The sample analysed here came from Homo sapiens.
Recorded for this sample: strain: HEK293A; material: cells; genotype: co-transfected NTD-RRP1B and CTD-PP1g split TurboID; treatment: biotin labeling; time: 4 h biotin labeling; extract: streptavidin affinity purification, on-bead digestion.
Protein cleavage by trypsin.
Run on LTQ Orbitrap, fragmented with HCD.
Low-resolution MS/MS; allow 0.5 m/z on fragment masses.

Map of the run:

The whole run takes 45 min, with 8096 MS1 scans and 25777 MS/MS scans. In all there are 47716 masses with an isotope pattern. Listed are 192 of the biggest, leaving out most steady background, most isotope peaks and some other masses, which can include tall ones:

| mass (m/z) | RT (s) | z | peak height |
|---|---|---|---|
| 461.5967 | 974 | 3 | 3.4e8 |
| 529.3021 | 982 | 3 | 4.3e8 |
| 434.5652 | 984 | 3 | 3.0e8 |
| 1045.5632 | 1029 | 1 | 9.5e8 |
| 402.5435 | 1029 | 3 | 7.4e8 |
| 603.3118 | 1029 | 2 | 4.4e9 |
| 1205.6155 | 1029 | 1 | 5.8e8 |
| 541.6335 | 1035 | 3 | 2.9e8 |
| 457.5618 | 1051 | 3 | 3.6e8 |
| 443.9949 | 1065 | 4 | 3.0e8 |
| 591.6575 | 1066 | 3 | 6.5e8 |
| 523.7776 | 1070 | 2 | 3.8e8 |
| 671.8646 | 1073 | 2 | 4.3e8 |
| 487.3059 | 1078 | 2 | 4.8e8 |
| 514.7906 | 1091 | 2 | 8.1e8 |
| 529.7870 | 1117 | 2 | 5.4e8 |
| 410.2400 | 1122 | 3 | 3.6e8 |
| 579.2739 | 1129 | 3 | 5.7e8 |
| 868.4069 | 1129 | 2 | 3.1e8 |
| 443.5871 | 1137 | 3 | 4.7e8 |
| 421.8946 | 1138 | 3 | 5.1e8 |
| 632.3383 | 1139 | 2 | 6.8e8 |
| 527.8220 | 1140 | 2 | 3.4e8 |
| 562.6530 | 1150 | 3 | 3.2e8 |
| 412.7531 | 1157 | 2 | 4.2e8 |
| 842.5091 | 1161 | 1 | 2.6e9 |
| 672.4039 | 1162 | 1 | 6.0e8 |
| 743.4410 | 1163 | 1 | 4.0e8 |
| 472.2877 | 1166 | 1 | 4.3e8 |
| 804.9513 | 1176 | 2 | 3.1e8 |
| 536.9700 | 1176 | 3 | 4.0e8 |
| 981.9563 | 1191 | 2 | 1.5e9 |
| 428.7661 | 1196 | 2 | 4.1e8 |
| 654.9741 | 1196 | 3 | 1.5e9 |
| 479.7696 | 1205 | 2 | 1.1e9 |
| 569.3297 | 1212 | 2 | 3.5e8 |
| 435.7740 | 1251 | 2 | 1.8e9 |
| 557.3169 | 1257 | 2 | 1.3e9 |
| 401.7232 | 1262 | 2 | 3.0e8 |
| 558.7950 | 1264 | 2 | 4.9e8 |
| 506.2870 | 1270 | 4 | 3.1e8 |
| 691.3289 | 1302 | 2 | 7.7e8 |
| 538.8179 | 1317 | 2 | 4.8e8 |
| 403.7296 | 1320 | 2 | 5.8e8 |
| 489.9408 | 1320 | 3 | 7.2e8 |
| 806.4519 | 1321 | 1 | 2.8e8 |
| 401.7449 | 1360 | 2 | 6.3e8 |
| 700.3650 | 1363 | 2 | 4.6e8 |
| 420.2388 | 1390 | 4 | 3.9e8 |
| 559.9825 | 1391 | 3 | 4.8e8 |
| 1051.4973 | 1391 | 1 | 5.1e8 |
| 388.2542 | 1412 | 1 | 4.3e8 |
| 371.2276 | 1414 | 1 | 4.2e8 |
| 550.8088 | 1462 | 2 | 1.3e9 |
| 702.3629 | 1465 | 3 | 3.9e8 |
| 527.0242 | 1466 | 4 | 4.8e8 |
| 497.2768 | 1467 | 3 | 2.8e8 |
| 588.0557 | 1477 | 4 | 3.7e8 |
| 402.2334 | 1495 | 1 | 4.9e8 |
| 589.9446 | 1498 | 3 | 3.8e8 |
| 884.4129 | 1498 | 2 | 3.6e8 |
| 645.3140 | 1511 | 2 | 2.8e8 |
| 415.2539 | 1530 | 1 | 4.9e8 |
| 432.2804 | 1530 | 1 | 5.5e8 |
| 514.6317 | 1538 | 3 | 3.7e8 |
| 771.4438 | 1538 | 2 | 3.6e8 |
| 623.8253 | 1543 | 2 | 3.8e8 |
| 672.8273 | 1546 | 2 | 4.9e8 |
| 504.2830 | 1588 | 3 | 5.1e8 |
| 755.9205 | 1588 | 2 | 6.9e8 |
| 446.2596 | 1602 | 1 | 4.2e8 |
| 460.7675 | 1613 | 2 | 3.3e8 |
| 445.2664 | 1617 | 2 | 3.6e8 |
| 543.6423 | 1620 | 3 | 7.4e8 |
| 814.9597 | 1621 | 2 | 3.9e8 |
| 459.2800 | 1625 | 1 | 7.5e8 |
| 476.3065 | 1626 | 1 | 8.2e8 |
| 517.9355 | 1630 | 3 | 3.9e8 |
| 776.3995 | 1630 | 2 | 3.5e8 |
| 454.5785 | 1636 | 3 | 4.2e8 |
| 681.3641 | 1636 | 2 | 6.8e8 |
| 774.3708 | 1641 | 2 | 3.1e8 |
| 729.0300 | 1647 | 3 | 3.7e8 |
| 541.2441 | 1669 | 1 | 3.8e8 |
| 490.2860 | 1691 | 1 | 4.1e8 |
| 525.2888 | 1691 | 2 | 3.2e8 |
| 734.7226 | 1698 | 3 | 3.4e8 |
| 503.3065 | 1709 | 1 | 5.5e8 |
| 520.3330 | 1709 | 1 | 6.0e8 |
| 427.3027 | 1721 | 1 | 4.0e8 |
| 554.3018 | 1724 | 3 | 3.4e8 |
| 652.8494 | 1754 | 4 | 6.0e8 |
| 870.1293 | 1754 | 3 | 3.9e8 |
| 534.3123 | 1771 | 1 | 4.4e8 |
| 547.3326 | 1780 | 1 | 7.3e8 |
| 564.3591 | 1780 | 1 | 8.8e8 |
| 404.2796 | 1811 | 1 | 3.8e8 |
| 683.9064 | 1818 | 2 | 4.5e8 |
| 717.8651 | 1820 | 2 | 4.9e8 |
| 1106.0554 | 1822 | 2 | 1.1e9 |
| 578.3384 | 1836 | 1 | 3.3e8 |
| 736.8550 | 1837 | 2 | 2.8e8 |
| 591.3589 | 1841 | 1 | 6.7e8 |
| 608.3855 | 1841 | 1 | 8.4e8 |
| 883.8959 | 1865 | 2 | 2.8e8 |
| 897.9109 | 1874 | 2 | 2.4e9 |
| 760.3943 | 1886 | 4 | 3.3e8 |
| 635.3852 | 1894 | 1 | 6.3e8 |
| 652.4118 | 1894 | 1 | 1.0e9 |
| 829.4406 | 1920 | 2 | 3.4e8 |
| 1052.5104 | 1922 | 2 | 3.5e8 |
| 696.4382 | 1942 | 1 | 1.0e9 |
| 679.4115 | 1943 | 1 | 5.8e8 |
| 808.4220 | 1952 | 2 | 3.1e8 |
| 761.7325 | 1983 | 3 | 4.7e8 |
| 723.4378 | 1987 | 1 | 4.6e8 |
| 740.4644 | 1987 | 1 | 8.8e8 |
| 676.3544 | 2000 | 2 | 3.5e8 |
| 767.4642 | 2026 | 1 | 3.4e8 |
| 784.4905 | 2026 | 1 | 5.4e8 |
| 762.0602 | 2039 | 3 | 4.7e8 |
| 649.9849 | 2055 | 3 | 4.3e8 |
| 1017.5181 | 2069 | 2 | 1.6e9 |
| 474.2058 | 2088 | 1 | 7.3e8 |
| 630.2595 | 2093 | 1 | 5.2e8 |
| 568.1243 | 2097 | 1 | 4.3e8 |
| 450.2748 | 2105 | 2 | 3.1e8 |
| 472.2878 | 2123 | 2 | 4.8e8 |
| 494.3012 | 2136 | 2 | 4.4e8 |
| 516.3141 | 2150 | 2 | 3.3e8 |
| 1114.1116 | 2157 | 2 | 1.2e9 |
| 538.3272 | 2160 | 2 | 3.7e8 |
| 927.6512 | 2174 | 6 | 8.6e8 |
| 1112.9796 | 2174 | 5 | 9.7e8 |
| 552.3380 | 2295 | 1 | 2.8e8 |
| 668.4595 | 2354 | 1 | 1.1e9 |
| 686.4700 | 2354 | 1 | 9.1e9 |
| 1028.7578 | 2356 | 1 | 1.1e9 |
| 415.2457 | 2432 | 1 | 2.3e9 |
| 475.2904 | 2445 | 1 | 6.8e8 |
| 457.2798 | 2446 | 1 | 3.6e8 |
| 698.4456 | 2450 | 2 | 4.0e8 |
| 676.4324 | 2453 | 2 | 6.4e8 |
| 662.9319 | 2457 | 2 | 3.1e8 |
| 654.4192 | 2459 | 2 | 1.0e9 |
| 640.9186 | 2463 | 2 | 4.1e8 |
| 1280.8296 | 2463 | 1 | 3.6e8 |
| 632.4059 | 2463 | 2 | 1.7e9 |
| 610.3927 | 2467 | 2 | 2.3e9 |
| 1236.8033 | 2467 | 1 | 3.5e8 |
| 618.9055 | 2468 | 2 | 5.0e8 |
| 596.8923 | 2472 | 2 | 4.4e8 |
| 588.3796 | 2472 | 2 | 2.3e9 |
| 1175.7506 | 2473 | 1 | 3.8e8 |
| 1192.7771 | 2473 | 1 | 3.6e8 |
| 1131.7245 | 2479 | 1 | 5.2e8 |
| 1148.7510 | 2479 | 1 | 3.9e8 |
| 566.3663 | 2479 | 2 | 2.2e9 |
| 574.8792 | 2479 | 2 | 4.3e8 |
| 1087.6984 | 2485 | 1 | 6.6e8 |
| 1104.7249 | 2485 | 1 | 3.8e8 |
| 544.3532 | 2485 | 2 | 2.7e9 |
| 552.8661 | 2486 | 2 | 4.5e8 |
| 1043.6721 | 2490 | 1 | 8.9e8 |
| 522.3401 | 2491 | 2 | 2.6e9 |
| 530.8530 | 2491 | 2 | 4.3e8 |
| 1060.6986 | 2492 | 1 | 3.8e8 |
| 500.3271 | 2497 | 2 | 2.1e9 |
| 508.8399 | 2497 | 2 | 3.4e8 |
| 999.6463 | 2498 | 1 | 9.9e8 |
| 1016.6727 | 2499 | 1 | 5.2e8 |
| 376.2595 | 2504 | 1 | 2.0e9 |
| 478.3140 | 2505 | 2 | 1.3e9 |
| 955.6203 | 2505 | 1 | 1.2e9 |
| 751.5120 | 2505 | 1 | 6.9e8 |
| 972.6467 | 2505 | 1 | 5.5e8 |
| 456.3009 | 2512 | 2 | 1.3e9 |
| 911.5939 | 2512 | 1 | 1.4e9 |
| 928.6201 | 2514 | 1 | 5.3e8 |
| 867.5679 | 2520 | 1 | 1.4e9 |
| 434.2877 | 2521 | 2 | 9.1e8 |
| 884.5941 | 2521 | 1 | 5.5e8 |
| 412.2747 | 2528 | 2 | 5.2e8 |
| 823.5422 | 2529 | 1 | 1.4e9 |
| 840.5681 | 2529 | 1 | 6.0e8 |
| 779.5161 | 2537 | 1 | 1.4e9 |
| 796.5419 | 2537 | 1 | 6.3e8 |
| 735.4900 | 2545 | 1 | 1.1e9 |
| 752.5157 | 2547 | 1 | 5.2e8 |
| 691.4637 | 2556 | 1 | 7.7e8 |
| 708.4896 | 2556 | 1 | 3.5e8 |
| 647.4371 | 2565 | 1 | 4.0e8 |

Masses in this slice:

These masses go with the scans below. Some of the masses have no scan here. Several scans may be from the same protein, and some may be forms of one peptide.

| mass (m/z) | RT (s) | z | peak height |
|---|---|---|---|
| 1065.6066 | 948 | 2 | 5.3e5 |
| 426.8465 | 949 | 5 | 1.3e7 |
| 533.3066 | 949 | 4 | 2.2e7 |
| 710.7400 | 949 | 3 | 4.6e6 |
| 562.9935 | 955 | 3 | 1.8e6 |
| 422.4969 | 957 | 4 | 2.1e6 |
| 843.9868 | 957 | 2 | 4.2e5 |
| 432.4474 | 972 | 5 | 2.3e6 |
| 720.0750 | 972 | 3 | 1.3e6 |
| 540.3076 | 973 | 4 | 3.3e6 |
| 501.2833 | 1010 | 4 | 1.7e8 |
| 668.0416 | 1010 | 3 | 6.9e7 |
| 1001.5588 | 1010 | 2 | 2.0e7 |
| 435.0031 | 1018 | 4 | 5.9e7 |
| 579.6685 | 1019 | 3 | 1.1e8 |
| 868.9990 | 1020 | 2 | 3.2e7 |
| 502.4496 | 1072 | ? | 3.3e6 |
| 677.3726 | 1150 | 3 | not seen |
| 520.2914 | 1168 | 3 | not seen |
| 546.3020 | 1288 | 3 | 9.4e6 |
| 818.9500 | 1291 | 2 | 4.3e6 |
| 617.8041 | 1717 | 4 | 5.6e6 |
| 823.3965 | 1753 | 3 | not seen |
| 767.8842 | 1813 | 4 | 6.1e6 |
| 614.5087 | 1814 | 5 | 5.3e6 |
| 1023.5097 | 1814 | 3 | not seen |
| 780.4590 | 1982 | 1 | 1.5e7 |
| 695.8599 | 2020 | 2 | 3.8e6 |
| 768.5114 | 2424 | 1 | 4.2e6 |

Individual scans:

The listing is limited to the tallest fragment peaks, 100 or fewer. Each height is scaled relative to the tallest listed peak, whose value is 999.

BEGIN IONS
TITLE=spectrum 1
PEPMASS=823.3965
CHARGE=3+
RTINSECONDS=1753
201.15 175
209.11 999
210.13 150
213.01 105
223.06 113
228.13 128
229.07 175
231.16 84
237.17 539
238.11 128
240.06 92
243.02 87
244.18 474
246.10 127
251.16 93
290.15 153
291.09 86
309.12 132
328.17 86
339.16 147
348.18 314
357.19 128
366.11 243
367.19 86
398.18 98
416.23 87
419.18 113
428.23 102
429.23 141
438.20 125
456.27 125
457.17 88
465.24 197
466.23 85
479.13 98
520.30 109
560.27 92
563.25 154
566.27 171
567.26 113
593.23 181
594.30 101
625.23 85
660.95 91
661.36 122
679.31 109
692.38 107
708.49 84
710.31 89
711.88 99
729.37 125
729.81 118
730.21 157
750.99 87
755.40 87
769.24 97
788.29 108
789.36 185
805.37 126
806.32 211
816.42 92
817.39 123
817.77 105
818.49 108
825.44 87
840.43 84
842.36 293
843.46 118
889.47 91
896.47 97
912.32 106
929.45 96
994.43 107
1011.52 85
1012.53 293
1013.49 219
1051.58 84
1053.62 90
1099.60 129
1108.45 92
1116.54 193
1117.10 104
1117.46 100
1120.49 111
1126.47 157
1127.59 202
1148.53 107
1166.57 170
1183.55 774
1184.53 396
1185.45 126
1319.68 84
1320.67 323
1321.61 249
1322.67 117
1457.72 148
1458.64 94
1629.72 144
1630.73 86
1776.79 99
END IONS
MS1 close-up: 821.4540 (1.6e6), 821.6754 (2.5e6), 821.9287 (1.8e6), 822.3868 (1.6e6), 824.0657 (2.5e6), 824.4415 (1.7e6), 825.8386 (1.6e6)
Interpreted peaks: 209.11 = a2; 237.17 = b2; 290.15 = y2; 348.18 = b3-H2O; 366.11 = b3; 367.19 = b3 M+1; 419.18 = y3; 465.24 = b4; 466.23 = b4 M+1; 566.27 = y4; 593.23 = b5 or y15^3+; 660.95 = y11^2+; 679.31 = y5; 692.38 = b6; 729.81 = y12^2+; 755.40 = b14-H2O^2+; 817.39 = parent-H2O^3+; 842.36 = y6; 843.46 = y6 M+1; 896.47 = b8; 994.43 = b9-NH3 or y8-H2O; 1011.52 = b9; 1012.53 = y8; 1013.49 = y8 M+1; 1116.54 = y19^2+; 1126.47 = y9; 1148.53 = b10; 1183.55 = y10; 1184.53 = y10 M+1; 1320.67 = y11; 1321.61 = y11 M+1; 1457.72 = y12; 1458.64 = y12 M+1; 1629.72 = y14; 1630.73 = y14 M+1; 1776.79 = y15
Call: HVEVQVFGDHHGNAVYLFERD
Estimated confidence: 99%
Close rivals: none
Protein: Methylcrotonoyl-CoA carboxylase subunit alpha, mitochondrial (MCCC1, Q96RQ3)

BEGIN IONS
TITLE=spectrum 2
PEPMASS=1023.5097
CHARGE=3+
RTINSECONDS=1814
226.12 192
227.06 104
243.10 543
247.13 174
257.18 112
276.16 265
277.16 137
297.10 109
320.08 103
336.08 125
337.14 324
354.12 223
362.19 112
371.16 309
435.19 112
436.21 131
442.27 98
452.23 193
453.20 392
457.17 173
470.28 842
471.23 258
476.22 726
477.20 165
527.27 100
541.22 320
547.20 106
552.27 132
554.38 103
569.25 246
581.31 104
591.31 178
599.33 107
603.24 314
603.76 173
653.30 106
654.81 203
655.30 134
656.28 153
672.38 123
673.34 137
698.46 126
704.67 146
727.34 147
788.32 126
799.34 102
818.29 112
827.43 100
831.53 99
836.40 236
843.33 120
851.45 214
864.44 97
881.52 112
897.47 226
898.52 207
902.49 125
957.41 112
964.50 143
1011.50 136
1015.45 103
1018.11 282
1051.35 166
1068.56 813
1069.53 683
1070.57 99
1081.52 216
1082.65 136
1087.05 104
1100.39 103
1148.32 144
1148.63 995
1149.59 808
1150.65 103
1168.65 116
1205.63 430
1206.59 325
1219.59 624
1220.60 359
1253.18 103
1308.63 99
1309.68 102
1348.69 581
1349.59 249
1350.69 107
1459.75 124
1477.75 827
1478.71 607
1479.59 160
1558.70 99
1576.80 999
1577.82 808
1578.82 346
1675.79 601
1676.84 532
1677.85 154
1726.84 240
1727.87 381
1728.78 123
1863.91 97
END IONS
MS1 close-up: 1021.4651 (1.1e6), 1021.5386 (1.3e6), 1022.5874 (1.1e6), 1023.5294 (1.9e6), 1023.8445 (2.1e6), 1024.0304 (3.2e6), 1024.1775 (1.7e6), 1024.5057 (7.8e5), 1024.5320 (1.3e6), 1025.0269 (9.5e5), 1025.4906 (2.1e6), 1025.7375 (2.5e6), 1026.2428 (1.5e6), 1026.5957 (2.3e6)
Interpreted peaks: 226.12 = y3^2+; 247.13 = b2; 362.19 = b3; 435.19 = a4; 541.22 = b9^2+; 547.20 = y4-NH3; 603.24 = y10^2+; 654.81 = b11^2+; 698.46 = b6-H2O; 704.67 = b12^2+; 727.34 = y5; 831.53 = y14^2+; 836.40 = b7-NH3; 897.47 = y7; 1011.50 = y8; 1068.56 = y9; 1069.53 = y9 M+1; 1081.52 = b9; 1082.65 = b9 M+1; 1205.63 = y10; 1206.59 = y10 M+1; 1253.18 = b22^2+; 1308.63 = b11; 1309.68 = b23^2+; 1726.84 = b15; 1863.91 = b16
Call: FVDTPRHVEVQVFGDHHGNAVYLFER
Estimated confidence: 99%
Close rivals: none
Protein: Methylcrotonoyl-CoA carboxylase subunit alpha, mitochondrial (MCCC1, Q96RQ3)

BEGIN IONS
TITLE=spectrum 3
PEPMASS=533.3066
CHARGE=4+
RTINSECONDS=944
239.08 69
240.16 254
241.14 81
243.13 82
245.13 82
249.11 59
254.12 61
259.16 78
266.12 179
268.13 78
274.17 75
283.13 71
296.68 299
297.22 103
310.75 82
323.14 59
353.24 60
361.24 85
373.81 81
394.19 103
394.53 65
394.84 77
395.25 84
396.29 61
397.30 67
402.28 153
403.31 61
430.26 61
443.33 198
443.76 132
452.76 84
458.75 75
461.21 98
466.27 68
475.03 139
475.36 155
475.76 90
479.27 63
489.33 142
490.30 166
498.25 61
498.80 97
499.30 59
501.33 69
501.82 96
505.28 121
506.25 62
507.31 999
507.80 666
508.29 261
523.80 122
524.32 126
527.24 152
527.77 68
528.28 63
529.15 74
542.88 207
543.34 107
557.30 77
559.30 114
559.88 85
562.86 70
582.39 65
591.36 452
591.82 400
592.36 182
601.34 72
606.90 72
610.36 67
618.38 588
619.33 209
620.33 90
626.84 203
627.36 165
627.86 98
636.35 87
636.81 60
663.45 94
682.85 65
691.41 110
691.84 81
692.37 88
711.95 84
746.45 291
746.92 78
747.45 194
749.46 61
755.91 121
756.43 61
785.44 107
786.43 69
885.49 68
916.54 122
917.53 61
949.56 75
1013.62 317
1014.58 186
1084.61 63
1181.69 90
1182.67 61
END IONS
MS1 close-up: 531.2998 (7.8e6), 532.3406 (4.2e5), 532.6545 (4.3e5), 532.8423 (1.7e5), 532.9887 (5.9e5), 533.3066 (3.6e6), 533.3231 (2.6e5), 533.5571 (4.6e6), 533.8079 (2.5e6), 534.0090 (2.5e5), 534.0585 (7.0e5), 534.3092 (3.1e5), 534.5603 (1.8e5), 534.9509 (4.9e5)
Interpreted peaks: 249.11 = b2-NH3; 254.12 = b4^2+; 266.12 = b2; 310.75 = b5^2+; 394.19 = b3; 402.28 = y3; 430.26 = y7^2+; 458.75 = y8^2+; 475.36 = b8^2+; 479.27 = a4; 489.33 = b4-H2O; 490.30 = b4-NH3; 507.80 = y9^2+; 523.80 = b9^2+; 542.88 = y10^2+; 559.30 = b10^2+; 591.36 = y11^2+; 601.34 = y5-NH3; 618.38 = y5; 619.33 = y5 M+1; 626.84 = y12^2+; 636.35 = b12^2+; 691.41 = y13^2+; 746.45 = y6; 749.46 = b6; 755.91 = y14^2+; 916.54 = y8; 917.53 = y8 M+1; 949.56 = b8; 1013.62 = y9; 1014.58 = y9 M+1; 1084.61 = y10; 1181.69 = y11; 1182.67 = y11 M+1
Call: HQKIIEEAPAPGIKSEVRK
Estimated confidence: 99%
Close rivals: none
Protein: Methylcrotonoyl-CoA carboxylase subunit alpha, mitochondrial (MCCC1, Q96RQ3)

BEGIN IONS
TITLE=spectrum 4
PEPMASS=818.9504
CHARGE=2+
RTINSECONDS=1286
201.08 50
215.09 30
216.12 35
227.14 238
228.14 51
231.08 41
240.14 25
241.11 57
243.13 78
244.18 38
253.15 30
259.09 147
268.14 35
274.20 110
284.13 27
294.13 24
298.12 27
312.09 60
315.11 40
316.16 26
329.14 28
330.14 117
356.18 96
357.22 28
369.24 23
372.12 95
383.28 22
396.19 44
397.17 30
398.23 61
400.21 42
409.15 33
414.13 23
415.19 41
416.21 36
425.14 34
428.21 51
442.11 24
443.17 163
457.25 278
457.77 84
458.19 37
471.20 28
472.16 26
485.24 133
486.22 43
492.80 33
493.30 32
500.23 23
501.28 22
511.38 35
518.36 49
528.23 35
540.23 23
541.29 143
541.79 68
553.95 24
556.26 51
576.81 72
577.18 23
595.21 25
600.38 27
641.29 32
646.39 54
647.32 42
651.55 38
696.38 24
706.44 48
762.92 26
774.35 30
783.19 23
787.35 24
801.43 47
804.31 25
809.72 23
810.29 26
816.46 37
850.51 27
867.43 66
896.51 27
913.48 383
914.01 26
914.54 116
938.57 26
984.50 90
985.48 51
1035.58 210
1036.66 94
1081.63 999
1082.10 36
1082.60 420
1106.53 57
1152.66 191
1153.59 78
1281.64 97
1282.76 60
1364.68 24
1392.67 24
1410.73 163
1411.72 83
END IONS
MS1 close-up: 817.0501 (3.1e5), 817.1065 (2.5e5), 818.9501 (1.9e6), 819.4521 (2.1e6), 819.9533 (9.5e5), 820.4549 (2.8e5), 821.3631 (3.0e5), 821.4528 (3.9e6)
Interpreted peaks: 227.14 = b2; 274.20 = y2; 356.18 = b3; 357.22 = b3 M+1; 457.25 = a4 or y8^2+; 485.24 = b4; 486.22 = b4 M+1; 492.80 = y9^2+; 500.23 = y4-H2O; 518.36 = y4; 528.23 = a5; 541.29 = y10^2+; 556.26 = b5; 576.81 = y11^2+; 646.39 = y5; 696.38 = a7; 816.46 = y7; 896.51 = y8-NH3; 913.48 = y8; 984.50 = y9; 985.48 = y9 M+1; 1081.63 = y10; 1152.66 = y11; 1153.59 = y11 M+1; 1281.64 = y12; 1282.76 = y12 M+1; 1392.67 = y13-H2O; 1410.73 = y13; 1411.72 = y13 M+1
Call: IIEEAPAPGIKS(+27.99)EVR
Estimated confidence: 85%
Close rivals: something unlisted (15%)
Protein: Methylcrotonoyl-CoA carboxylase subunit alpha, mitochondrial (MCCC1, Q96RQ3)

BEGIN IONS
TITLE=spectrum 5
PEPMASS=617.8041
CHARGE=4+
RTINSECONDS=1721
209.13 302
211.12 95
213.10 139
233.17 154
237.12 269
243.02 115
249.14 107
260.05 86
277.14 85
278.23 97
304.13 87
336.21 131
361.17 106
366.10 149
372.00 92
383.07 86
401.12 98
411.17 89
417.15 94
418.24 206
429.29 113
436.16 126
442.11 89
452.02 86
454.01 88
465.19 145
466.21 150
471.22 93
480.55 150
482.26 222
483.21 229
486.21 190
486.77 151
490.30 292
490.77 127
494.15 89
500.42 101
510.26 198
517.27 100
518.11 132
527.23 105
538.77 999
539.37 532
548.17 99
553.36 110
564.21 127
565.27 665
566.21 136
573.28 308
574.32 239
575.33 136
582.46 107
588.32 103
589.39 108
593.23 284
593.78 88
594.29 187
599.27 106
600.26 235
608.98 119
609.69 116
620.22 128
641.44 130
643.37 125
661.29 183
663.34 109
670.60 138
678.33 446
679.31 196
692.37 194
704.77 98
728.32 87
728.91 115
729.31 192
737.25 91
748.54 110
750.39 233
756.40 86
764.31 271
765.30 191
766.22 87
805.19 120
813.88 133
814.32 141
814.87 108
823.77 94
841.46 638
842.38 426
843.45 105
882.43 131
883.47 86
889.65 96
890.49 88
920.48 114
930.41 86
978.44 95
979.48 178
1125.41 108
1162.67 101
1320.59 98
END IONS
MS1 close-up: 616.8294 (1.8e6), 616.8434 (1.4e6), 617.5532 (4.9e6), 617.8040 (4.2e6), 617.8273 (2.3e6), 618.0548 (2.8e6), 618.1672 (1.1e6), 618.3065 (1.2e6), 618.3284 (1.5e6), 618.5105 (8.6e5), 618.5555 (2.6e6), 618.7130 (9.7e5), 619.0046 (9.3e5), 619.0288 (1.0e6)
Same neutral mass as scan 1, in a different charge state. The peaks in common include that scan's b2, b3, b4, b6, y5, y6 and y11.
Interpreted peaks: 209.13 = a2; 233.17 = b4^2+; 237.12 = b2; 366.10 = b3; 401.12 = y3-H2O; 465.19 = b4; 565.27 = a5; 593.23 = b5 or y15^3+; 643.37 = b11^2+; 661.29 = y5-H2O or y11^2+; 679.31 = y5; 692.37 = b6; 728.91 = b13^2+; 764.31 = b14^2+; 813.88 = b15^2+; 842.38 = y6; 843.45 = y6 M+1; 1320.59 = y11
Call: HVEVQVFGDHHGNAVYLFERD
Estimated confidence: 90%
Close rivals: none
Protein: Methylcrotonoyl-CoA carboxylase subunit alpha, mitochondrial (MCCC1, Q96RQ3)

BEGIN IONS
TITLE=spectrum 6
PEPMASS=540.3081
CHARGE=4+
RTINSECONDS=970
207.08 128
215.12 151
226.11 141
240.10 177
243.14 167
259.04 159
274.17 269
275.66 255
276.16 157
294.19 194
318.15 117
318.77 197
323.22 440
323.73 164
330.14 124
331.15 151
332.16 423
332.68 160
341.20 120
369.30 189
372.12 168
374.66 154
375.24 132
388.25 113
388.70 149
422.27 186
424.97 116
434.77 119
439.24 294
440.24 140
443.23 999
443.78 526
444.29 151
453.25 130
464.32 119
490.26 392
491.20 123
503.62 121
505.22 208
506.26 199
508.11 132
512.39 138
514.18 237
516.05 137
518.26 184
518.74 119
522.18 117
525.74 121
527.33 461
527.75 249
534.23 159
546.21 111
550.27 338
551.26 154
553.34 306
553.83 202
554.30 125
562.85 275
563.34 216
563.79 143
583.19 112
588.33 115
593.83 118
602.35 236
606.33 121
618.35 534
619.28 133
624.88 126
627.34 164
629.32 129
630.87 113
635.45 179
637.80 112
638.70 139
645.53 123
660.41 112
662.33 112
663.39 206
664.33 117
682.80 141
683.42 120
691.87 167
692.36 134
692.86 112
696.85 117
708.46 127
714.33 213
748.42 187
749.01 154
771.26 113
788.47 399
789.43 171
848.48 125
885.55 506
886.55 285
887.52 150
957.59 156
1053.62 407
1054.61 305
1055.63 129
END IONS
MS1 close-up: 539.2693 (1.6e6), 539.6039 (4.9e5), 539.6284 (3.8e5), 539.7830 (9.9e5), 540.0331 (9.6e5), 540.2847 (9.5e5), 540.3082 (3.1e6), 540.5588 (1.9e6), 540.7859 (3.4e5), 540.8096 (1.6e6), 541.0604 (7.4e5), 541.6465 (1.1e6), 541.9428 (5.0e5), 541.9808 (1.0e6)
Interpreted peaks: 274.17 = y2; 275.66 = b4^2+; 294.19 = b2; 332.16 = b5^2+; 422.27 = b3; 443.23 = y8^2+; 453.25 = b7^2+; 490.26 = y4; 491.20 = y4 M+1; 527.33 = y10^2+; 550.27 = b4; 551.26 = b4 M+1; 553.34 = b9^2+; 562.85 = y11^2+; 618.35 = y5; 619.28 = y5 M+1; 627.34 = y12^2+; 663.39 = b5; 664.33 = b5 M+1; 691.87 = y13^2+; 748.42 = y14^2+; 788.47 = y7; 789.43 = y7 M+1; 885.55 = y8; 886.55 = y8 M+1; 1053.62 = y10; 1054.61 = y10 M+1
Call: RHQKIIEEAPAPGIKSEVR
Estimated confidence: 99%
Close rivals: none
Protein: Methylcrotonoyl-CoA carboxylase subunit alpha, mitochondrial (MCCC1, Q96RQ3)

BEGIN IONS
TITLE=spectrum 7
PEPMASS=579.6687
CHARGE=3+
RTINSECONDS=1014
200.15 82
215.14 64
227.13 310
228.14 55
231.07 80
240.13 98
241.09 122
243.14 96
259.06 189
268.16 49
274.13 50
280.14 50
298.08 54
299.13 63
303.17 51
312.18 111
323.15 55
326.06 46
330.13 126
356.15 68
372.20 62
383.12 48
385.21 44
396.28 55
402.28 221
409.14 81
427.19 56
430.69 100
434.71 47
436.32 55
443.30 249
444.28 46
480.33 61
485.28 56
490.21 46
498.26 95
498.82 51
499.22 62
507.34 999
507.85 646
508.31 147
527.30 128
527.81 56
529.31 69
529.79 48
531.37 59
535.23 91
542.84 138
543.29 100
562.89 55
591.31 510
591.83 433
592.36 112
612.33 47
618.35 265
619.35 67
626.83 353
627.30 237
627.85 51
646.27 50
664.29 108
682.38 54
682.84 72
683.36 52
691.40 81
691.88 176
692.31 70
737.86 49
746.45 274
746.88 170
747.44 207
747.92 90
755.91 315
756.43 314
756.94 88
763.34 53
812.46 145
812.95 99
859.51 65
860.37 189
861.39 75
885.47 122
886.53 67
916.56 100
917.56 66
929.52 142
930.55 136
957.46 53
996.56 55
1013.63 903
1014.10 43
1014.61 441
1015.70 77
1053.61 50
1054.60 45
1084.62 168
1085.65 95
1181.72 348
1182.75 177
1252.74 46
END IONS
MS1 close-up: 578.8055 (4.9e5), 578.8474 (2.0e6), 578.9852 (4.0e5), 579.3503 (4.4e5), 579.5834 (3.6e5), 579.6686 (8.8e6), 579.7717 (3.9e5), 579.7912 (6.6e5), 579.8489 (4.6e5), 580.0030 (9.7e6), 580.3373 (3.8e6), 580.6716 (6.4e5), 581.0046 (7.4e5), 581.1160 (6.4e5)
Compared with scan 3, this peptide measures about 393.21 Da lighter. Shared peaks include scan 3's y9^2+, y10, y10^2+, y11, y11^2+, y12^2+, y13^2+ and y14^2+. Shifted by that mass: scan 3's b6 to 356.15 (b3 here).
Interpreted peaks: 227.13 = b2; 243.14 = b4^2+; 303.17 = y2; 356.15 = b3; 385.21 = y3-NH3; 402.28 = y3; 430.69 = b9-H2O^2+ or y7^2+; 485.28 = b4; 507.34 = y9^2+; 531.37 = y4; 542.84 = y10^2+; 591.31 = y11^2+; 618.35 = y5; 619.35 = y5 M+1; 626.83 = y12^2+; 691.88 = y13^2+; 746.45 = y6; 746.88 = y14-H2O^2+; 755.91 = y14^2+; 812.46 = y15^2+; 859.51 = y7; 916.56 = y8; 917.56 = y8 M+1; 996.56 = y9-NH3; 1013.63 = y9; 1084.62 = y10; 1085.65 = y10 M+1; 1181.72 = y11; 1182.75 = y11 M+1; 1252.74 = y12
Call: IIEEAPAPGIKSEVRK
Estimated confidence: 99%
Close rivals: none
Protein: Methylcrotonoyl-CoA carboxylase subunit alpha, mitochondrial (MCCC1, Q96RQ3)

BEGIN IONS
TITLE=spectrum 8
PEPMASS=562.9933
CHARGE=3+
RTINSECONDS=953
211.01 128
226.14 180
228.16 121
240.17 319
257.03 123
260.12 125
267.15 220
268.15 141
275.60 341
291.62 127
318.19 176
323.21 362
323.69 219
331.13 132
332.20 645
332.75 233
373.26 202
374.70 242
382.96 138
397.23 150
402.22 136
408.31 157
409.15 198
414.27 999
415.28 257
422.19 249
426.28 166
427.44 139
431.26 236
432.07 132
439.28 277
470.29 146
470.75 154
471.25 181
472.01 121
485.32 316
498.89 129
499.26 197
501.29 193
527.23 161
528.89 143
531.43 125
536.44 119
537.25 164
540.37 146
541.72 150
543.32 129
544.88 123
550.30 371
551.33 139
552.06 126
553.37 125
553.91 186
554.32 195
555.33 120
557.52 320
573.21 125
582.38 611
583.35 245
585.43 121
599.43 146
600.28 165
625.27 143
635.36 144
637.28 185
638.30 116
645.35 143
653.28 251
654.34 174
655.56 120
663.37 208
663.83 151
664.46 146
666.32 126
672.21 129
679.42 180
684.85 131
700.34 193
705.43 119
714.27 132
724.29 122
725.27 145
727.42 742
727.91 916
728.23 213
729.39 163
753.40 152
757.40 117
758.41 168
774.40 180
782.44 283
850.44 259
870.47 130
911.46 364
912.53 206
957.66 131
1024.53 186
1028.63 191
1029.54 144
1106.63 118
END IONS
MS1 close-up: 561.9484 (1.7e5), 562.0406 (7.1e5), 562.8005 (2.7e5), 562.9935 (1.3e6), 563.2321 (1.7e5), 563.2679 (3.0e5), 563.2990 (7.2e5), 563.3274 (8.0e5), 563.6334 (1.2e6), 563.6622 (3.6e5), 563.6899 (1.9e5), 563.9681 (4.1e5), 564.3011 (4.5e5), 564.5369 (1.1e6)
Against scan 6, the neutral mass is about 471.25 Da lighter. The peaks in common include scan 6's b3, b4, b4^2+, b5, b5^2+ and b9^2+. Moved by the same mass: scan 6's y8 to 414.27 (y4 here), y10 to 582.38 (y6 here).
Interpreted peaks: 260.12 = y2; 275.60 = b4^2+; 332.20 = b5^2+; 397.23 = y4-NH3; 414.27 = y4; 415.28 = y4 M+1; 422.19 = b3; 485.32 = y5; 550.30 = b4; 551.33 = b4 M+1; 553.37 = b9^2+; 582.38 = y6; 583.35 = y6 M+1; 645.35 = b5-H2O; 663.37 = b5; 782.44 = y8; 911.46 = y9; 912.53 = y9 M+1; 1024.53 = y10
Call: RHQKIIEEAPAPGIK
Estimated confidence: 99%
Close rivals: none
Protein: Methylcrotonoyl-CoA carboxylase subunit alpha, mitochondrial (MCCC1, Q96RQ3)

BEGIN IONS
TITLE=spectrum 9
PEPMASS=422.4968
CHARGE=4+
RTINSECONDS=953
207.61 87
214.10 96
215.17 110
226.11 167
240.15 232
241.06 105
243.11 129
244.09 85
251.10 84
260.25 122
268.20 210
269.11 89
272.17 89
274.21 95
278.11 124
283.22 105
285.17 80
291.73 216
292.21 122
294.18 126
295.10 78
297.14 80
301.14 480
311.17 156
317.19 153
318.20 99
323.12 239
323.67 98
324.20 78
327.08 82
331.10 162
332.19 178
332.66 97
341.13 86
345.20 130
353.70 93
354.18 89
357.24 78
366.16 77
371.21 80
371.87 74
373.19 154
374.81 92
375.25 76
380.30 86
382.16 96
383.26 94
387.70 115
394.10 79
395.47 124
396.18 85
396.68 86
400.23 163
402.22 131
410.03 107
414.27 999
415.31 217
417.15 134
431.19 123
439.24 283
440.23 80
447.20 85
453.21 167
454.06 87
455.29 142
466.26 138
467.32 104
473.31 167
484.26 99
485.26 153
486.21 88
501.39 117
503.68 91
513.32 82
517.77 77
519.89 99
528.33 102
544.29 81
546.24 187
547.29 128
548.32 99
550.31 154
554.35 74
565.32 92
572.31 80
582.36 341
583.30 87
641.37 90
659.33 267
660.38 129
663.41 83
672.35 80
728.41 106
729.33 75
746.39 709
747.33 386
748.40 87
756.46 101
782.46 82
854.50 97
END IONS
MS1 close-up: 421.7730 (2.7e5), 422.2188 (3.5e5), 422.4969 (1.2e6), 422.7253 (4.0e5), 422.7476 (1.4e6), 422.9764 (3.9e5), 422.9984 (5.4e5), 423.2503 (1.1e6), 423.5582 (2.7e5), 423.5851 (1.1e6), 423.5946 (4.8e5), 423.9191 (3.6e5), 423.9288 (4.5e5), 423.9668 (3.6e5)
The same neutral mass as scan 8, at another charge and at about the same time. The peaks in common include that scan's b4, b5, y2, y4, y5, y6 and y8.
Interpreted peaks: 260.25 = y2; 294.18 = b2; 317.19 = y3; 414.27 = y4; 415.31 = y4 M+1; 453.21 = b7^2+; 485.26 = y5; 517.77 = b8^2+; 550.31 = b4; 565.32 = y6-NH3; 582.36 = y6; 583.30 = y6 M+1; 663.41 = b5; 782.46 = y8
Call: RHQKIIEEAPAPGIK
Estimated confidence: 99%
Close rivals: none
Protein: Methylcrotonoyl-CoA carboxylase subunit alpha, mitochondrial (MCCC1, Q96RQ3)

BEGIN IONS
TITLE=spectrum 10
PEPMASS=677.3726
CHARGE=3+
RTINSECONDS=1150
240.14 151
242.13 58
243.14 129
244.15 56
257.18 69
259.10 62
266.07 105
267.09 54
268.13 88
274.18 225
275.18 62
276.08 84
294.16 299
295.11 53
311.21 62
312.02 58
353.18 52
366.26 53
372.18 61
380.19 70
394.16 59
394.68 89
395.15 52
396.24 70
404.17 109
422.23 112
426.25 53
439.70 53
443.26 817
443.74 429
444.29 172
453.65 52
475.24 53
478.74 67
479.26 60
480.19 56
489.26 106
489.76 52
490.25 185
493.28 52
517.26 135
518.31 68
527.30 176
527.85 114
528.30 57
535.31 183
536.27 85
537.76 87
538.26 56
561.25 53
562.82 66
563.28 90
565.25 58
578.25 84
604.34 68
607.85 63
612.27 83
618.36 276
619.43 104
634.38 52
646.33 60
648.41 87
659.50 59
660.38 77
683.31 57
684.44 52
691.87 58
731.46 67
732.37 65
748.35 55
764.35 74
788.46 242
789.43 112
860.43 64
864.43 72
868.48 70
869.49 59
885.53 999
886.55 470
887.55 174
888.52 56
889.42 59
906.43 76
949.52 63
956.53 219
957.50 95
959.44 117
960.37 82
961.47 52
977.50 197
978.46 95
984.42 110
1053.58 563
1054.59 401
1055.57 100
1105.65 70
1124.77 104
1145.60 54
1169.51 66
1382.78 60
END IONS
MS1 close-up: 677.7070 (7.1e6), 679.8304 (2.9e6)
Relative to scan 6, the neutral mass is about 128.11 Da lighter. Shared peaks include scan 6's y7, y8, y8^2+, y10, y10^2+, y11^2+, y13^2+ and y14^2+. Moved by the same mass, divided by the ion's charge: that scan's b3 to 294.16 (b2 here), b4 to 422.23 (b3 here), b5 to 535.31 (b4 here), b5^2+ to 268.13 (b4^2+ here), b9^2+ to 489.26 (b8^2+ here).
Interpreted peaks: 257.18 = y2-NH3; 266.07 = a2; 268.13 = b4^2+; 274.18 = y2; 276.08 = b2-H2O; 294.16 = b2; 366.26 = y6^2+; 394.68 = y7^2+; 404.17 = b3-H2O; 422.23 = b3; 443.26 = y8^2+; 478.74 = y9^2+; 489.26 = b8^2+; 490.25 = y4; 517.26 = b4-H2O; 527.30 = y10^2+; 535.31 = b4; 536.27 = b4 M+1; 537.76 = b9^2+; 563.28 = y11^2+; 618.36 = y5; 619.43 = y5 M+1; 648.41 = b5; 691.87 = y13^2+; 731.46 = y6; 748.35 = y14^2+; 788.46 = y7; 789.43 = y7 M+1; 868.48 = y8-NH3; 885.53 = y8; 886.55 = y8 M+1; 889.42 = b7-NH3; 906.43 = b7; 949.52 = a8; 956.53 = y9; 957.50 = y9 M+1; 959.44 = b8-H2O; 960.37 = b8-H2O M+1; 977.50 = b8; 978.46 = b8 M+1; 1053.58 = y10; 1054.59 = y10 M+1; 1124.77 = y11; 1145.60 = b10; 1382.78 = y13
Call: (+27.99)-HQKIIEEAPAPGIKSEVR
Estimated confidence: 80%
Close rivals: something unlisted (20%)
Protein: Methylcrotonoyl-CoA carboxylase subunit alpha, mitochondrial (MCCC1, Q96RQ3), if the peptide is right

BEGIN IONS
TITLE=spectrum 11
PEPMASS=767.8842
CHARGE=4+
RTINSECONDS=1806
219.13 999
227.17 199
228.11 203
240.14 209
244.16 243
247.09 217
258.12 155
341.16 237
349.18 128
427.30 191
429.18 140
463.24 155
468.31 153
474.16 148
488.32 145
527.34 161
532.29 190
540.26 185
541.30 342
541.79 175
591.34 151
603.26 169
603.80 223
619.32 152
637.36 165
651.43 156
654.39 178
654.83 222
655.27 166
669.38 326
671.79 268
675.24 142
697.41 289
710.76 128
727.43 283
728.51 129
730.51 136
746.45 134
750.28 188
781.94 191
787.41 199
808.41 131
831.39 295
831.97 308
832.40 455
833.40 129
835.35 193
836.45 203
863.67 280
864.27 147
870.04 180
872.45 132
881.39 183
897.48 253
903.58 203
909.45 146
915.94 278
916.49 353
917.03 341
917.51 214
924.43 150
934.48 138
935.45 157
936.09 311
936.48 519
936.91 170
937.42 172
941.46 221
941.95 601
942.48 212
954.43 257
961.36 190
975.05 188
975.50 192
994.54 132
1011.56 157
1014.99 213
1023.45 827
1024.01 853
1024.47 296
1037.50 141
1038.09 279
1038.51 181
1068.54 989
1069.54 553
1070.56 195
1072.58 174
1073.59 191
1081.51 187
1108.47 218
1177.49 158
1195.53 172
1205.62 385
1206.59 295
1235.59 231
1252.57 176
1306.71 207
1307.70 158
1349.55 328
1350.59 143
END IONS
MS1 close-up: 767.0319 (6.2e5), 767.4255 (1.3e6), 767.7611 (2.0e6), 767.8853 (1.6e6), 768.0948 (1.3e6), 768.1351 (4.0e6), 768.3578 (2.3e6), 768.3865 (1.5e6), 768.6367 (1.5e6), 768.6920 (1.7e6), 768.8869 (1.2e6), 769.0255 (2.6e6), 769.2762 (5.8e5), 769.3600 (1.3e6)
Same neutral mass as scan 2, in a different charge state and at about the same time. Shared peaks include that scan's b9, b9^2+, b11^2+, y5, y7, y8, y9 and y10.
Interpreted peaks: 219.13 = a2; 247.09 = b2; 427.30 = b7^2+; 463.24 = b4; 541.30 = b9^2+; 654.83 = b11^2+; 727.43 = y5; 728.51 = y5 M+1; 808.41 = y6-H2O; 836.45 = b7-NH3; 864.27 = b15^2+; 897.48 = y7; 934.48 = b8-H2O; 941.95 = y24^3+; 994.54 = y17^2+ or y8-NH3; 1011.56 = y8; 1068.54 = y9; 1069.54 = y9 M+1; 1081.51 = b9; 1108.47 = y19^2+; 1205.62 = y10; 1206.59 = y10 M+1
Call: FVDTPRHVEVQVFGDHHGNAVYLFER
Estimated confidence: 99%
Close rivals: none
Protein: Methylcrotonoyl-CoA carboxylase subunit alpha, mitochondrial (MCCC1, Q96RQ3)

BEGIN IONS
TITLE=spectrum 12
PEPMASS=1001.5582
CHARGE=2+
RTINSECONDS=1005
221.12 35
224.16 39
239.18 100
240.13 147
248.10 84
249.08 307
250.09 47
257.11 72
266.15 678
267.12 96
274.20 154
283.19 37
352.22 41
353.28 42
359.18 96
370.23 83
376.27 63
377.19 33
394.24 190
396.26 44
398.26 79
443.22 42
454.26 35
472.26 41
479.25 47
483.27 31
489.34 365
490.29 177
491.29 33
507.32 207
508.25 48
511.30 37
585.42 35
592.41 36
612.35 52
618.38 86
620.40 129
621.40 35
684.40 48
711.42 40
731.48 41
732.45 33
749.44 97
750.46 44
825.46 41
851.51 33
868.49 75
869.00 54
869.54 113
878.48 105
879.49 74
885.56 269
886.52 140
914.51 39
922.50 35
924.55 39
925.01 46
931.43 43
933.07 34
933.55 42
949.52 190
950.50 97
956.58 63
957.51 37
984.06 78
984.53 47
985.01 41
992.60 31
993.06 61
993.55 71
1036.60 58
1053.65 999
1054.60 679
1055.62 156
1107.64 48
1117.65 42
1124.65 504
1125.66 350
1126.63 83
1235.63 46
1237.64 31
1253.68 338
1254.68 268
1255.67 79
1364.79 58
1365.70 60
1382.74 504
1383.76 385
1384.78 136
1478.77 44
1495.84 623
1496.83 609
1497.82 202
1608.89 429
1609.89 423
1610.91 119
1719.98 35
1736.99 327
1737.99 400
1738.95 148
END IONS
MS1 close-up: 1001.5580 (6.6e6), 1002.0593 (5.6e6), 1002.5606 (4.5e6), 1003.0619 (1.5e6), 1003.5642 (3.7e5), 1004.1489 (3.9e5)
Compared with scan 3, the neutral mass is about 128.10 Da lighter. Shared peaks include scan 3's b2, b3, b6 and b8. Moved by the same mass: that scan's y3 to 274.20 (y2 here), y6 to 618.38 (y5 here), y9 to 885.56 (y8 here), y10 to 956.58 (y9 here), y11 to 1053.65 (y10 here).
Interpreted peaks: 248.10 = b2-H2O; 249.08 = b2-NH3; 257.11 = y2-NH3; 266.15 = b2; 274.20 = y2; 376.27 = b3-H2O; 394.24 = b3; 472.26 = y4-H2O; 489.34 = b4-H2O; 490.29 = y4 or b4-NH3; 507.32 = b4; 508.25 = b4 M+1; 592.41 = a5; 618.38 = y5; 620.40 = b5; 621.40 = b5 M+1; 749.44 = b6; 750.46 = b6 M+1; 868.49 = y8-NH3; 869.00 = y16^2+; 878.48 = b7; 879.49 = b7 M+1; 885.56 = y8; 886.52 = y8 M+1; 931.43 = b8-H2O; 933.07 = y17^2+; 949.52 = b8; 950.50 = b8 M+1; 956.58 = y9; 957.51 = y9 M+1; 992.60 = parent-H2O^2+; 1036.60 = y10-NH3; 1053.65 = y10; 1054.60 = y10 M+1; 1107.64 = y11-NH3; 1117.65 = b10; 1124.65 = y11; 1125.66 = y11 M+1; 1235.63 = y12-H2O; 1253.68 = y12; 1364.79 = y13-H2O; 1365.70 = y13-NH3; 1382.74 = y13; 1383.76 = y13 M+1; 1384.78 = b13; 1478.77 = y14-NH3; 1495.84 = y14; 1496.83 = y14 M+1; 1608.89 = y15; 1609.89 = y15 M+1; 1719.98 = y16-NH3; 1736.99 = y16; 1737.99 = y16 M+1
Call: HQKIIEEAPAPGIKSEVR
Estimated confidence: 99%
Close rivals: none
Protein: Methylcrotonoyl-CoA carboxylase subunit alpha, mitochondrial (MCCC1, Q96RQ3)

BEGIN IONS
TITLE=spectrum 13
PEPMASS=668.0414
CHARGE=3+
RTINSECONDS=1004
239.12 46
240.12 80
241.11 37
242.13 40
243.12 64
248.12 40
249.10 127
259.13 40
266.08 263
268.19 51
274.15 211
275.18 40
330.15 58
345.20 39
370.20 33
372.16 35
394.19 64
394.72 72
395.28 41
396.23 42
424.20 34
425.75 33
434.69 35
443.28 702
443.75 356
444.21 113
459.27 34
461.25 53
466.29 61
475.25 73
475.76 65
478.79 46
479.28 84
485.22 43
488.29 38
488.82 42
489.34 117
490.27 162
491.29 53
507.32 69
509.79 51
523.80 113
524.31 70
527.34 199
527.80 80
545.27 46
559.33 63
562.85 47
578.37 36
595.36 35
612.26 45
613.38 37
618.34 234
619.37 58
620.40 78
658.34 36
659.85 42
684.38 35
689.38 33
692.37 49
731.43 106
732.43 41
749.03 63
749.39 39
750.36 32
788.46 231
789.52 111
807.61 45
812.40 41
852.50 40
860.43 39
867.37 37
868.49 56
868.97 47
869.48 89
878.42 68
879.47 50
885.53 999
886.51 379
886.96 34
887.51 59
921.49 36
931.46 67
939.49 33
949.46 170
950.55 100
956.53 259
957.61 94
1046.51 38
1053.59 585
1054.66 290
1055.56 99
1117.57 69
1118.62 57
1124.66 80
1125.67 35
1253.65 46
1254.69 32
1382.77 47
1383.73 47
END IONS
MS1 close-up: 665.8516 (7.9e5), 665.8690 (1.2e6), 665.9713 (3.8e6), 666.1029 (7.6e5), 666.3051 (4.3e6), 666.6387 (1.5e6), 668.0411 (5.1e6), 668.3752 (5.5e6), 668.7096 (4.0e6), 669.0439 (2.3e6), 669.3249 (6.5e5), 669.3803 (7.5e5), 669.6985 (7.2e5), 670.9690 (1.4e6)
The same neutral mass as scan 12, at another charge and at about the same time. The peaks in common include scan 12's y2, y5, y8, y9, y10, y11, y13 and y16^2+.
Interpreted peaks: 248.12 = b2-H2O; 249.10 = b2-NH3; 266.08 = b2; 274.15 = y2; 394.19 = b3; 443.28 = y8^2+; 478.79 = y9^2+; 489.34 = b4-H2O; 490.27 = y4; 491.29 = y4 M+1; 507.32 = b4; 523.80 = b9^2+; 527.34 = y10^2+; 559.33 = b10^2+; 562.85 = y11^2+; 618.34 = y5; 619.37 = y5 M+1; 620.40 = b5; 731.43 = y6; 749.39 = b6; 788.46 = y7; 789.52 = y7 M+1; 868.49 = y8-NH3; 869.48 = y16^2+; 878.42 = b7; 879.47 = b7 M+1; 885.53 = y8; 886.51 = y8 M+1; 931.46 = b8-H2O; 949.46 = b8; 950.55 = b8 M+1; 956.53 = y9; 957.61 = y9 M+1; 1046.51 = b9; 1053.59 = y10; 1054.66 = y10 M+1; 1117.57 = b10; 1118.62 = b10 M+1; 1124.66 = y11; 1125.67 = y11 M+1; 1382.77 = y13; 1383.73 = y13 M+1
Call: HQKIIEEAPAPGIKSEVR
Estimated confidence: 99%
Close rivals: none
Protein: Methylcrotonoyl-CoA carboxylase subunit alpha, mitochondrial (MCCC1, Q96RQ3)

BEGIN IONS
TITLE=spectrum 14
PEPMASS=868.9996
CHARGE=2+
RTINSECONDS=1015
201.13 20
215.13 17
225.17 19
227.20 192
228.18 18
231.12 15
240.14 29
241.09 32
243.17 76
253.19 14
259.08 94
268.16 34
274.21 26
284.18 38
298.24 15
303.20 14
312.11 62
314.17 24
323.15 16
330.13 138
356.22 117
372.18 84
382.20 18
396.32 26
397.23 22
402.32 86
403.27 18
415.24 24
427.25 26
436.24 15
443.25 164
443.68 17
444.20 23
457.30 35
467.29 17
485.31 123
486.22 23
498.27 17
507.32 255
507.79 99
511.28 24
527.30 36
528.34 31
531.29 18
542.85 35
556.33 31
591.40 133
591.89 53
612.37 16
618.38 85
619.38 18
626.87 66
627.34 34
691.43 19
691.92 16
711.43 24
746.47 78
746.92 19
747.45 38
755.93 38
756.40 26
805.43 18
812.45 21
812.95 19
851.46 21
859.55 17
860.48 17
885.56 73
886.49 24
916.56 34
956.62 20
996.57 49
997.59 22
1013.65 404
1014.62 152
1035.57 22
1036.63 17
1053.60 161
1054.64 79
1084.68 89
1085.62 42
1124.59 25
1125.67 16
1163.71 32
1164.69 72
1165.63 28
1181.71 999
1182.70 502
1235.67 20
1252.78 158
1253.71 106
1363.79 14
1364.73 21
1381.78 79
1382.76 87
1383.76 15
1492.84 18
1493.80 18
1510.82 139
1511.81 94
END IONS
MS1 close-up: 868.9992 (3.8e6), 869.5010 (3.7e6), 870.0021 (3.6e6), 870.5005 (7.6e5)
Same neutral mass as scan 7, in a different charge state and at about the same time. The peaks in common include scan 7's y10, y10^2+, y11, y11^2+, y12, y12^2+, y14^2+ and y15^2+.
Interpreted peaks: 227.20 = b2; 303.20 = y2; 356.22 = b3; 402.32 = y3; 403.27 = y3 M+1; 457.30 = a4; 485.31 = b4; 486.22 = b4 M+1; 507.32 = y9^2+; 531.29 = y4; 542.85 = y10^2+; 556.33 = b5; 591.40 = y11^2+; 618.38 = y5; 619.38 = y5 M+1; 626.87 = y12^2+; 746.47 = y6; 755.93 = y14^2+; 812.45 = y15^2+; 859.55 = y7; 916.56 = y8; 996.57 = y9-NH3; 997.59 = y9-NH3 M+1; 1013.65 = y9; 1014.62 = y9 M+1; 1084.68 = y10; 1085.62 = y10 M+1; 1163.71 = y11-H2O; 1164.69 = y11-NH3; 1165.63 = y11-NH3 M+1; 1181.71 = y11; 1182.70 = y11 M+1; 1252.78 = y12; 1253.71 = y12 M+1; 1364.73 = y13-NH3; 1381.78 = y13; 1510.82 = y14; 1511.81 = y14 M+1
Call: IIEEAPAPGIKSEVRK
Estimated confidence: 99%
Close rivals: none
Protein: Methylcrotonoyl-CoA carboxylase subunit alpha, mitochondrial (MCCC1, Q96RQ3)

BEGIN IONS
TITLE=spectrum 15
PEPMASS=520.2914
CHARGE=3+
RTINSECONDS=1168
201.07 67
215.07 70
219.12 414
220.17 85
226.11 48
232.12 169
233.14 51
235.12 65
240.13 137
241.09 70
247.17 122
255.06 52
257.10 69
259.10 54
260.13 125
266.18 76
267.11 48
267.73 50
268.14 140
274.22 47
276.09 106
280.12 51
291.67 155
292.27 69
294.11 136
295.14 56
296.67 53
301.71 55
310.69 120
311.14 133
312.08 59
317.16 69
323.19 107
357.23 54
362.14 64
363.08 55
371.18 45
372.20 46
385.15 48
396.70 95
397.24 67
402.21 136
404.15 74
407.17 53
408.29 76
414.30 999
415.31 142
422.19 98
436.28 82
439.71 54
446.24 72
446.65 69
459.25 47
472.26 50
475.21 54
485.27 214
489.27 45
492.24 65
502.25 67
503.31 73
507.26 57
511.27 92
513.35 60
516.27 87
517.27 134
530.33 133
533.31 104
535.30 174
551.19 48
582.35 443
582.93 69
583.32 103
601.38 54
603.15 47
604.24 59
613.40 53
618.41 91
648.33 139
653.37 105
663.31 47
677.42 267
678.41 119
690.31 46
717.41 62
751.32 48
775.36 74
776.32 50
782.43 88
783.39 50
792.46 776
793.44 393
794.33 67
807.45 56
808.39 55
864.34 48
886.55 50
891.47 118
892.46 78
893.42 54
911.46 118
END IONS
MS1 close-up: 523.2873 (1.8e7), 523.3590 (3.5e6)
Against scan 8, this peptide measures about 128.11 Da lighter. Shared peaks include scan 8's y2, y4, y5, y6, y8 and y9. Moved by the same mass, divided by the ion's charge: scan 8's b3 to 294.11 (b2 here), b4 to 422.19 (b3 here), b5 to 535.30 (b4 here), b5^2+ to 268.14 (b4^2+ here), b9^2+ to 489.27 (b8^2+ here).
Interpreted peaks: 260.13 = y2; 268.14 = b4^2+; 276.09 = b2-H2O; 291.67 = y6^2+; 294.11 = b2; 317.16 = y3; 404.15 = b3-H2O; 414.30 = y4; 415.31 = y4 M+1; 422.19 = b3; 485.27 = y5; 489.27 = b8^2+; 517.27 = b4-H2O; 535.30 = b4; 582.35 = y6; 648.33 = b5; 653.37 = y7; 782.43 = y8; 783.39 = y8 M+1; 911.46 = y9
Call: (+27.99)-HQKIIEEAPAPGIK
Estimated confidence: 80%
Close rivals: something unlisted (20%)
Protein: Methylcrotonoyl-CoA carboxylase subunit alpha, mitochondrial (MCCC1, Q96RQ3), if the peptide is right

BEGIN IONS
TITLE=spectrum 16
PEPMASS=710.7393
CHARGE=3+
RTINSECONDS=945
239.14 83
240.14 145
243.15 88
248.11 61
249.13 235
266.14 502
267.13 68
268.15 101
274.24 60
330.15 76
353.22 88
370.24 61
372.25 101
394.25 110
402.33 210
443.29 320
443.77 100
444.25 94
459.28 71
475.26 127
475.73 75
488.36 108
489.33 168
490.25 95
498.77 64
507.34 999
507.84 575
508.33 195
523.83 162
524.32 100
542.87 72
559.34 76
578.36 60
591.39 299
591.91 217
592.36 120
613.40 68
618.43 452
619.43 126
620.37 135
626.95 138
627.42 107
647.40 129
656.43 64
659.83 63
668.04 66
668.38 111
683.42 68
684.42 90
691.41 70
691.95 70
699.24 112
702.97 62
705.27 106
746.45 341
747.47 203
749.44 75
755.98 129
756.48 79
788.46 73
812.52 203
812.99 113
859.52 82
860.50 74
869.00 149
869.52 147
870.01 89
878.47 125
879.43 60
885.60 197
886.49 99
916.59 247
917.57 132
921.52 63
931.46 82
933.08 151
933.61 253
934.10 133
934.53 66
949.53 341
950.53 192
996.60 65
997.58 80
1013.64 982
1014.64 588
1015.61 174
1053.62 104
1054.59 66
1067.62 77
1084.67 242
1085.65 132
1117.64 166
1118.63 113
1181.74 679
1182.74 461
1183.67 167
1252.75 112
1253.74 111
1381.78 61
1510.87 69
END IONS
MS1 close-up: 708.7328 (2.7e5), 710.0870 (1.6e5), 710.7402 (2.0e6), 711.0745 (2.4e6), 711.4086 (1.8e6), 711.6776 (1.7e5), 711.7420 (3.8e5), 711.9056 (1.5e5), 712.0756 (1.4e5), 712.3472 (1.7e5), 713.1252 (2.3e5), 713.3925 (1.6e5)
Same neutral mass as scan 3, in a different charge state and at about the same time. Recurring here: scan 3's y9, y10, y10^2+, y11, y11^2+, y12^2+, y13^2+ and y14^2+.
Interpreted peaks: 248.11 = b2-H2O; 249.13 = b2-NH3; 266.14 = b2; 394.25 = b3; 402.33 = y3; 475.26 = b8^2+; 489.33 = b4-H2O; 507.34 = b4 or y9^2+; 523.83 = b9^2+; 542.87 = y10^2+; 559.34 = b10^2+; 591.39 = y11^2+; 618.43 = y5; 619.43 = y5 M+1; 620.37 = b5; 626.95 = y12^2+; 691.41 = y13^2+; 746.45 = y6; 747.47 = y6 M+1; 749.44 = b6; 755.98 = y14^2+; 812.52 = y15^2+; 859.52 = y7; 869.00 = y16^2+; 878.47 = b7; 879.43 = b7 M+1; 916.59 = y8; 917.57 = y8 M+1; 921.52 = a8; 931.46 = b8-H2O; 933.08 = y17^2+; 949.53 = b8; 950.53 = b8 M+1; 996.60 = y9-NH3; 1013.64 = y9; 1014.64 = y9 M+1; 1067.62 = y10-NH3; 1084.67 = y10; 1085.65 = y10 M+1; 1117.64 = b10; 1118.63 = b10 M+1; 1181.74 = y11; 1182.74 = y11 M+1; 1252.75 = y12; 1381.78 = y13; 1510.87 = y14
Call: HQKIIEEAPAPGIKSEVRK
Estimated confidence: 99%
Close rivals: none
Protein: Methylcrotonoyl-CoA carboxylase subunit alpha, mitochondrial (MCCC1, Q96RQ3)

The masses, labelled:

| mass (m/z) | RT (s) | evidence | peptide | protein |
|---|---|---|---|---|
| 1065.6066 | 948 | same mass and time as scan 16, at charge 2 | HQKIIEEAPAPGIKSEVRK | MCCC1 |
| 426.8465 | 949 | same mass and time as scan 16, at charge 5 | HQKIIEEAPAPGIKSEVRK | MCCC1 |
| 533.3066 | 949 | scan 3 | HQKIIEEAPAPGIKSEVRK | MCCC1 |
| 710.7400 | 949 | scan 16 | HQKIIEEAPAPGIKSEVRK | MCCC1 |
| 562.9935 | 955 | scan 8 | RHQKIIEEAPAPGIK | MCCC1 |
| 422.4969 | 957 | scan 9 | RHQKIIEEAPAPGIK | MCCC1 |
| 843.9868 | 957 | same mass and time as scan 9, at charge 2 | RHQKIIEEAPAPGIK | MCCC1 |
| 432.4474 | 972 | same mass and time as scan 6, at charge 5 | RHQKIIEEAPAPGIKSEVR | MCCC1 |
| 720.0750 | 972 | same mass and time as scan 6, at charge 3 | RHQKIIEEAPAPGIKSEVR | MCCC1 |
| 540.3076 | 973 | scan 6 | RHQKIIEEAPAPGIKSEVR | MCCC1 |
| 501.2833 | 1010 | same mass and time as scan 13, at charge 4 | HQKIIEEAPAPGIKSEVR | MCCC1 |
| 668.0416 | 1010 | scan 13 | HQKIIEEAPAPGIKSEVR | MCCC1 |
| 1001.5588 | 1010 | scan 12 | HQKIIEEAPAPGIKSEVR | MCCC1 |
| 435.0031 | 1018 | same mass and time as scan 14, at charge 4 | IIEEAPAPGIKSEVRK | MCCC1 |
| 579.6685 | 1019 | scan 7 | IIEEAPAPGIKSEVRK | MCCC1 |
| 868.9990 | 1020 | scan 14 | IIEEAPAPGIKSEVRK | MCCC1 |
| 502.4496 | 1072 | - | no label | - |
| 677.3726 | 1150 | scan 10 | (+27.99)-HQKIIEEAPAPGIKSEVR (uncertain) | MCCC1, if the peptide is right |
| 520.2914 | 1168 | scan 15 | (+27.99)-HQKIIEEAPAPGIK (uncertain) | MCCC1, if the peptide is right |
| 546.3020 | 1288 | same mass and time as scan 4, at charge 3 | IIEEAPAPGIKS(+27.99)EVR | MCCC1 |
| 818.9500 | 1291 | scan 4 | IIEEAPAPGIKS(+27.99)EVR | MCCC1 |
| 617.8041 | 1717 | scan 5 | HVEVQVFGDHHGNAVYLFERD | MCCC1 |
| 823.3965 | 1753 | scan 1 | HVEVQVFGDHHGNAVYLFERD | MCCC1 |
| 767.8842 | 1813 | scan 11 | FVDTPRHVEVQVFGDHHGNAVYLFER | MCCC1 |
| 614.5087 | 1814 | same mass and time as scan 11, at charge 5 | FVDTPRHVEVQVFGDHHGNAVYLFER | MCCC1 |
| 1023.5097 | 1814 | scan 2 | FVDTPRHVEVQVFGDHHGNAVYLFER | MCCC1 |
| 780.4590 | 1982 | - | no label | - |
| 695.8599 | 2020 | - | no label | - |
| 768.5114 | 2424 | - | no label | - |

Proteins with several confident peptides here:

- Scans 1, 2, 3, 4, 5, 6, 7, 8, 9, 11, 12, 13, 14 and 16: 8 peptides of Methylcrotonoyl-CoA carboxylase subunit alpha, mitochondrial (MCCC1, Q96RQ3). These scans cover residues 249-275 and 281-300 of its 725 residues. Scans 10 and 15 may belong here too.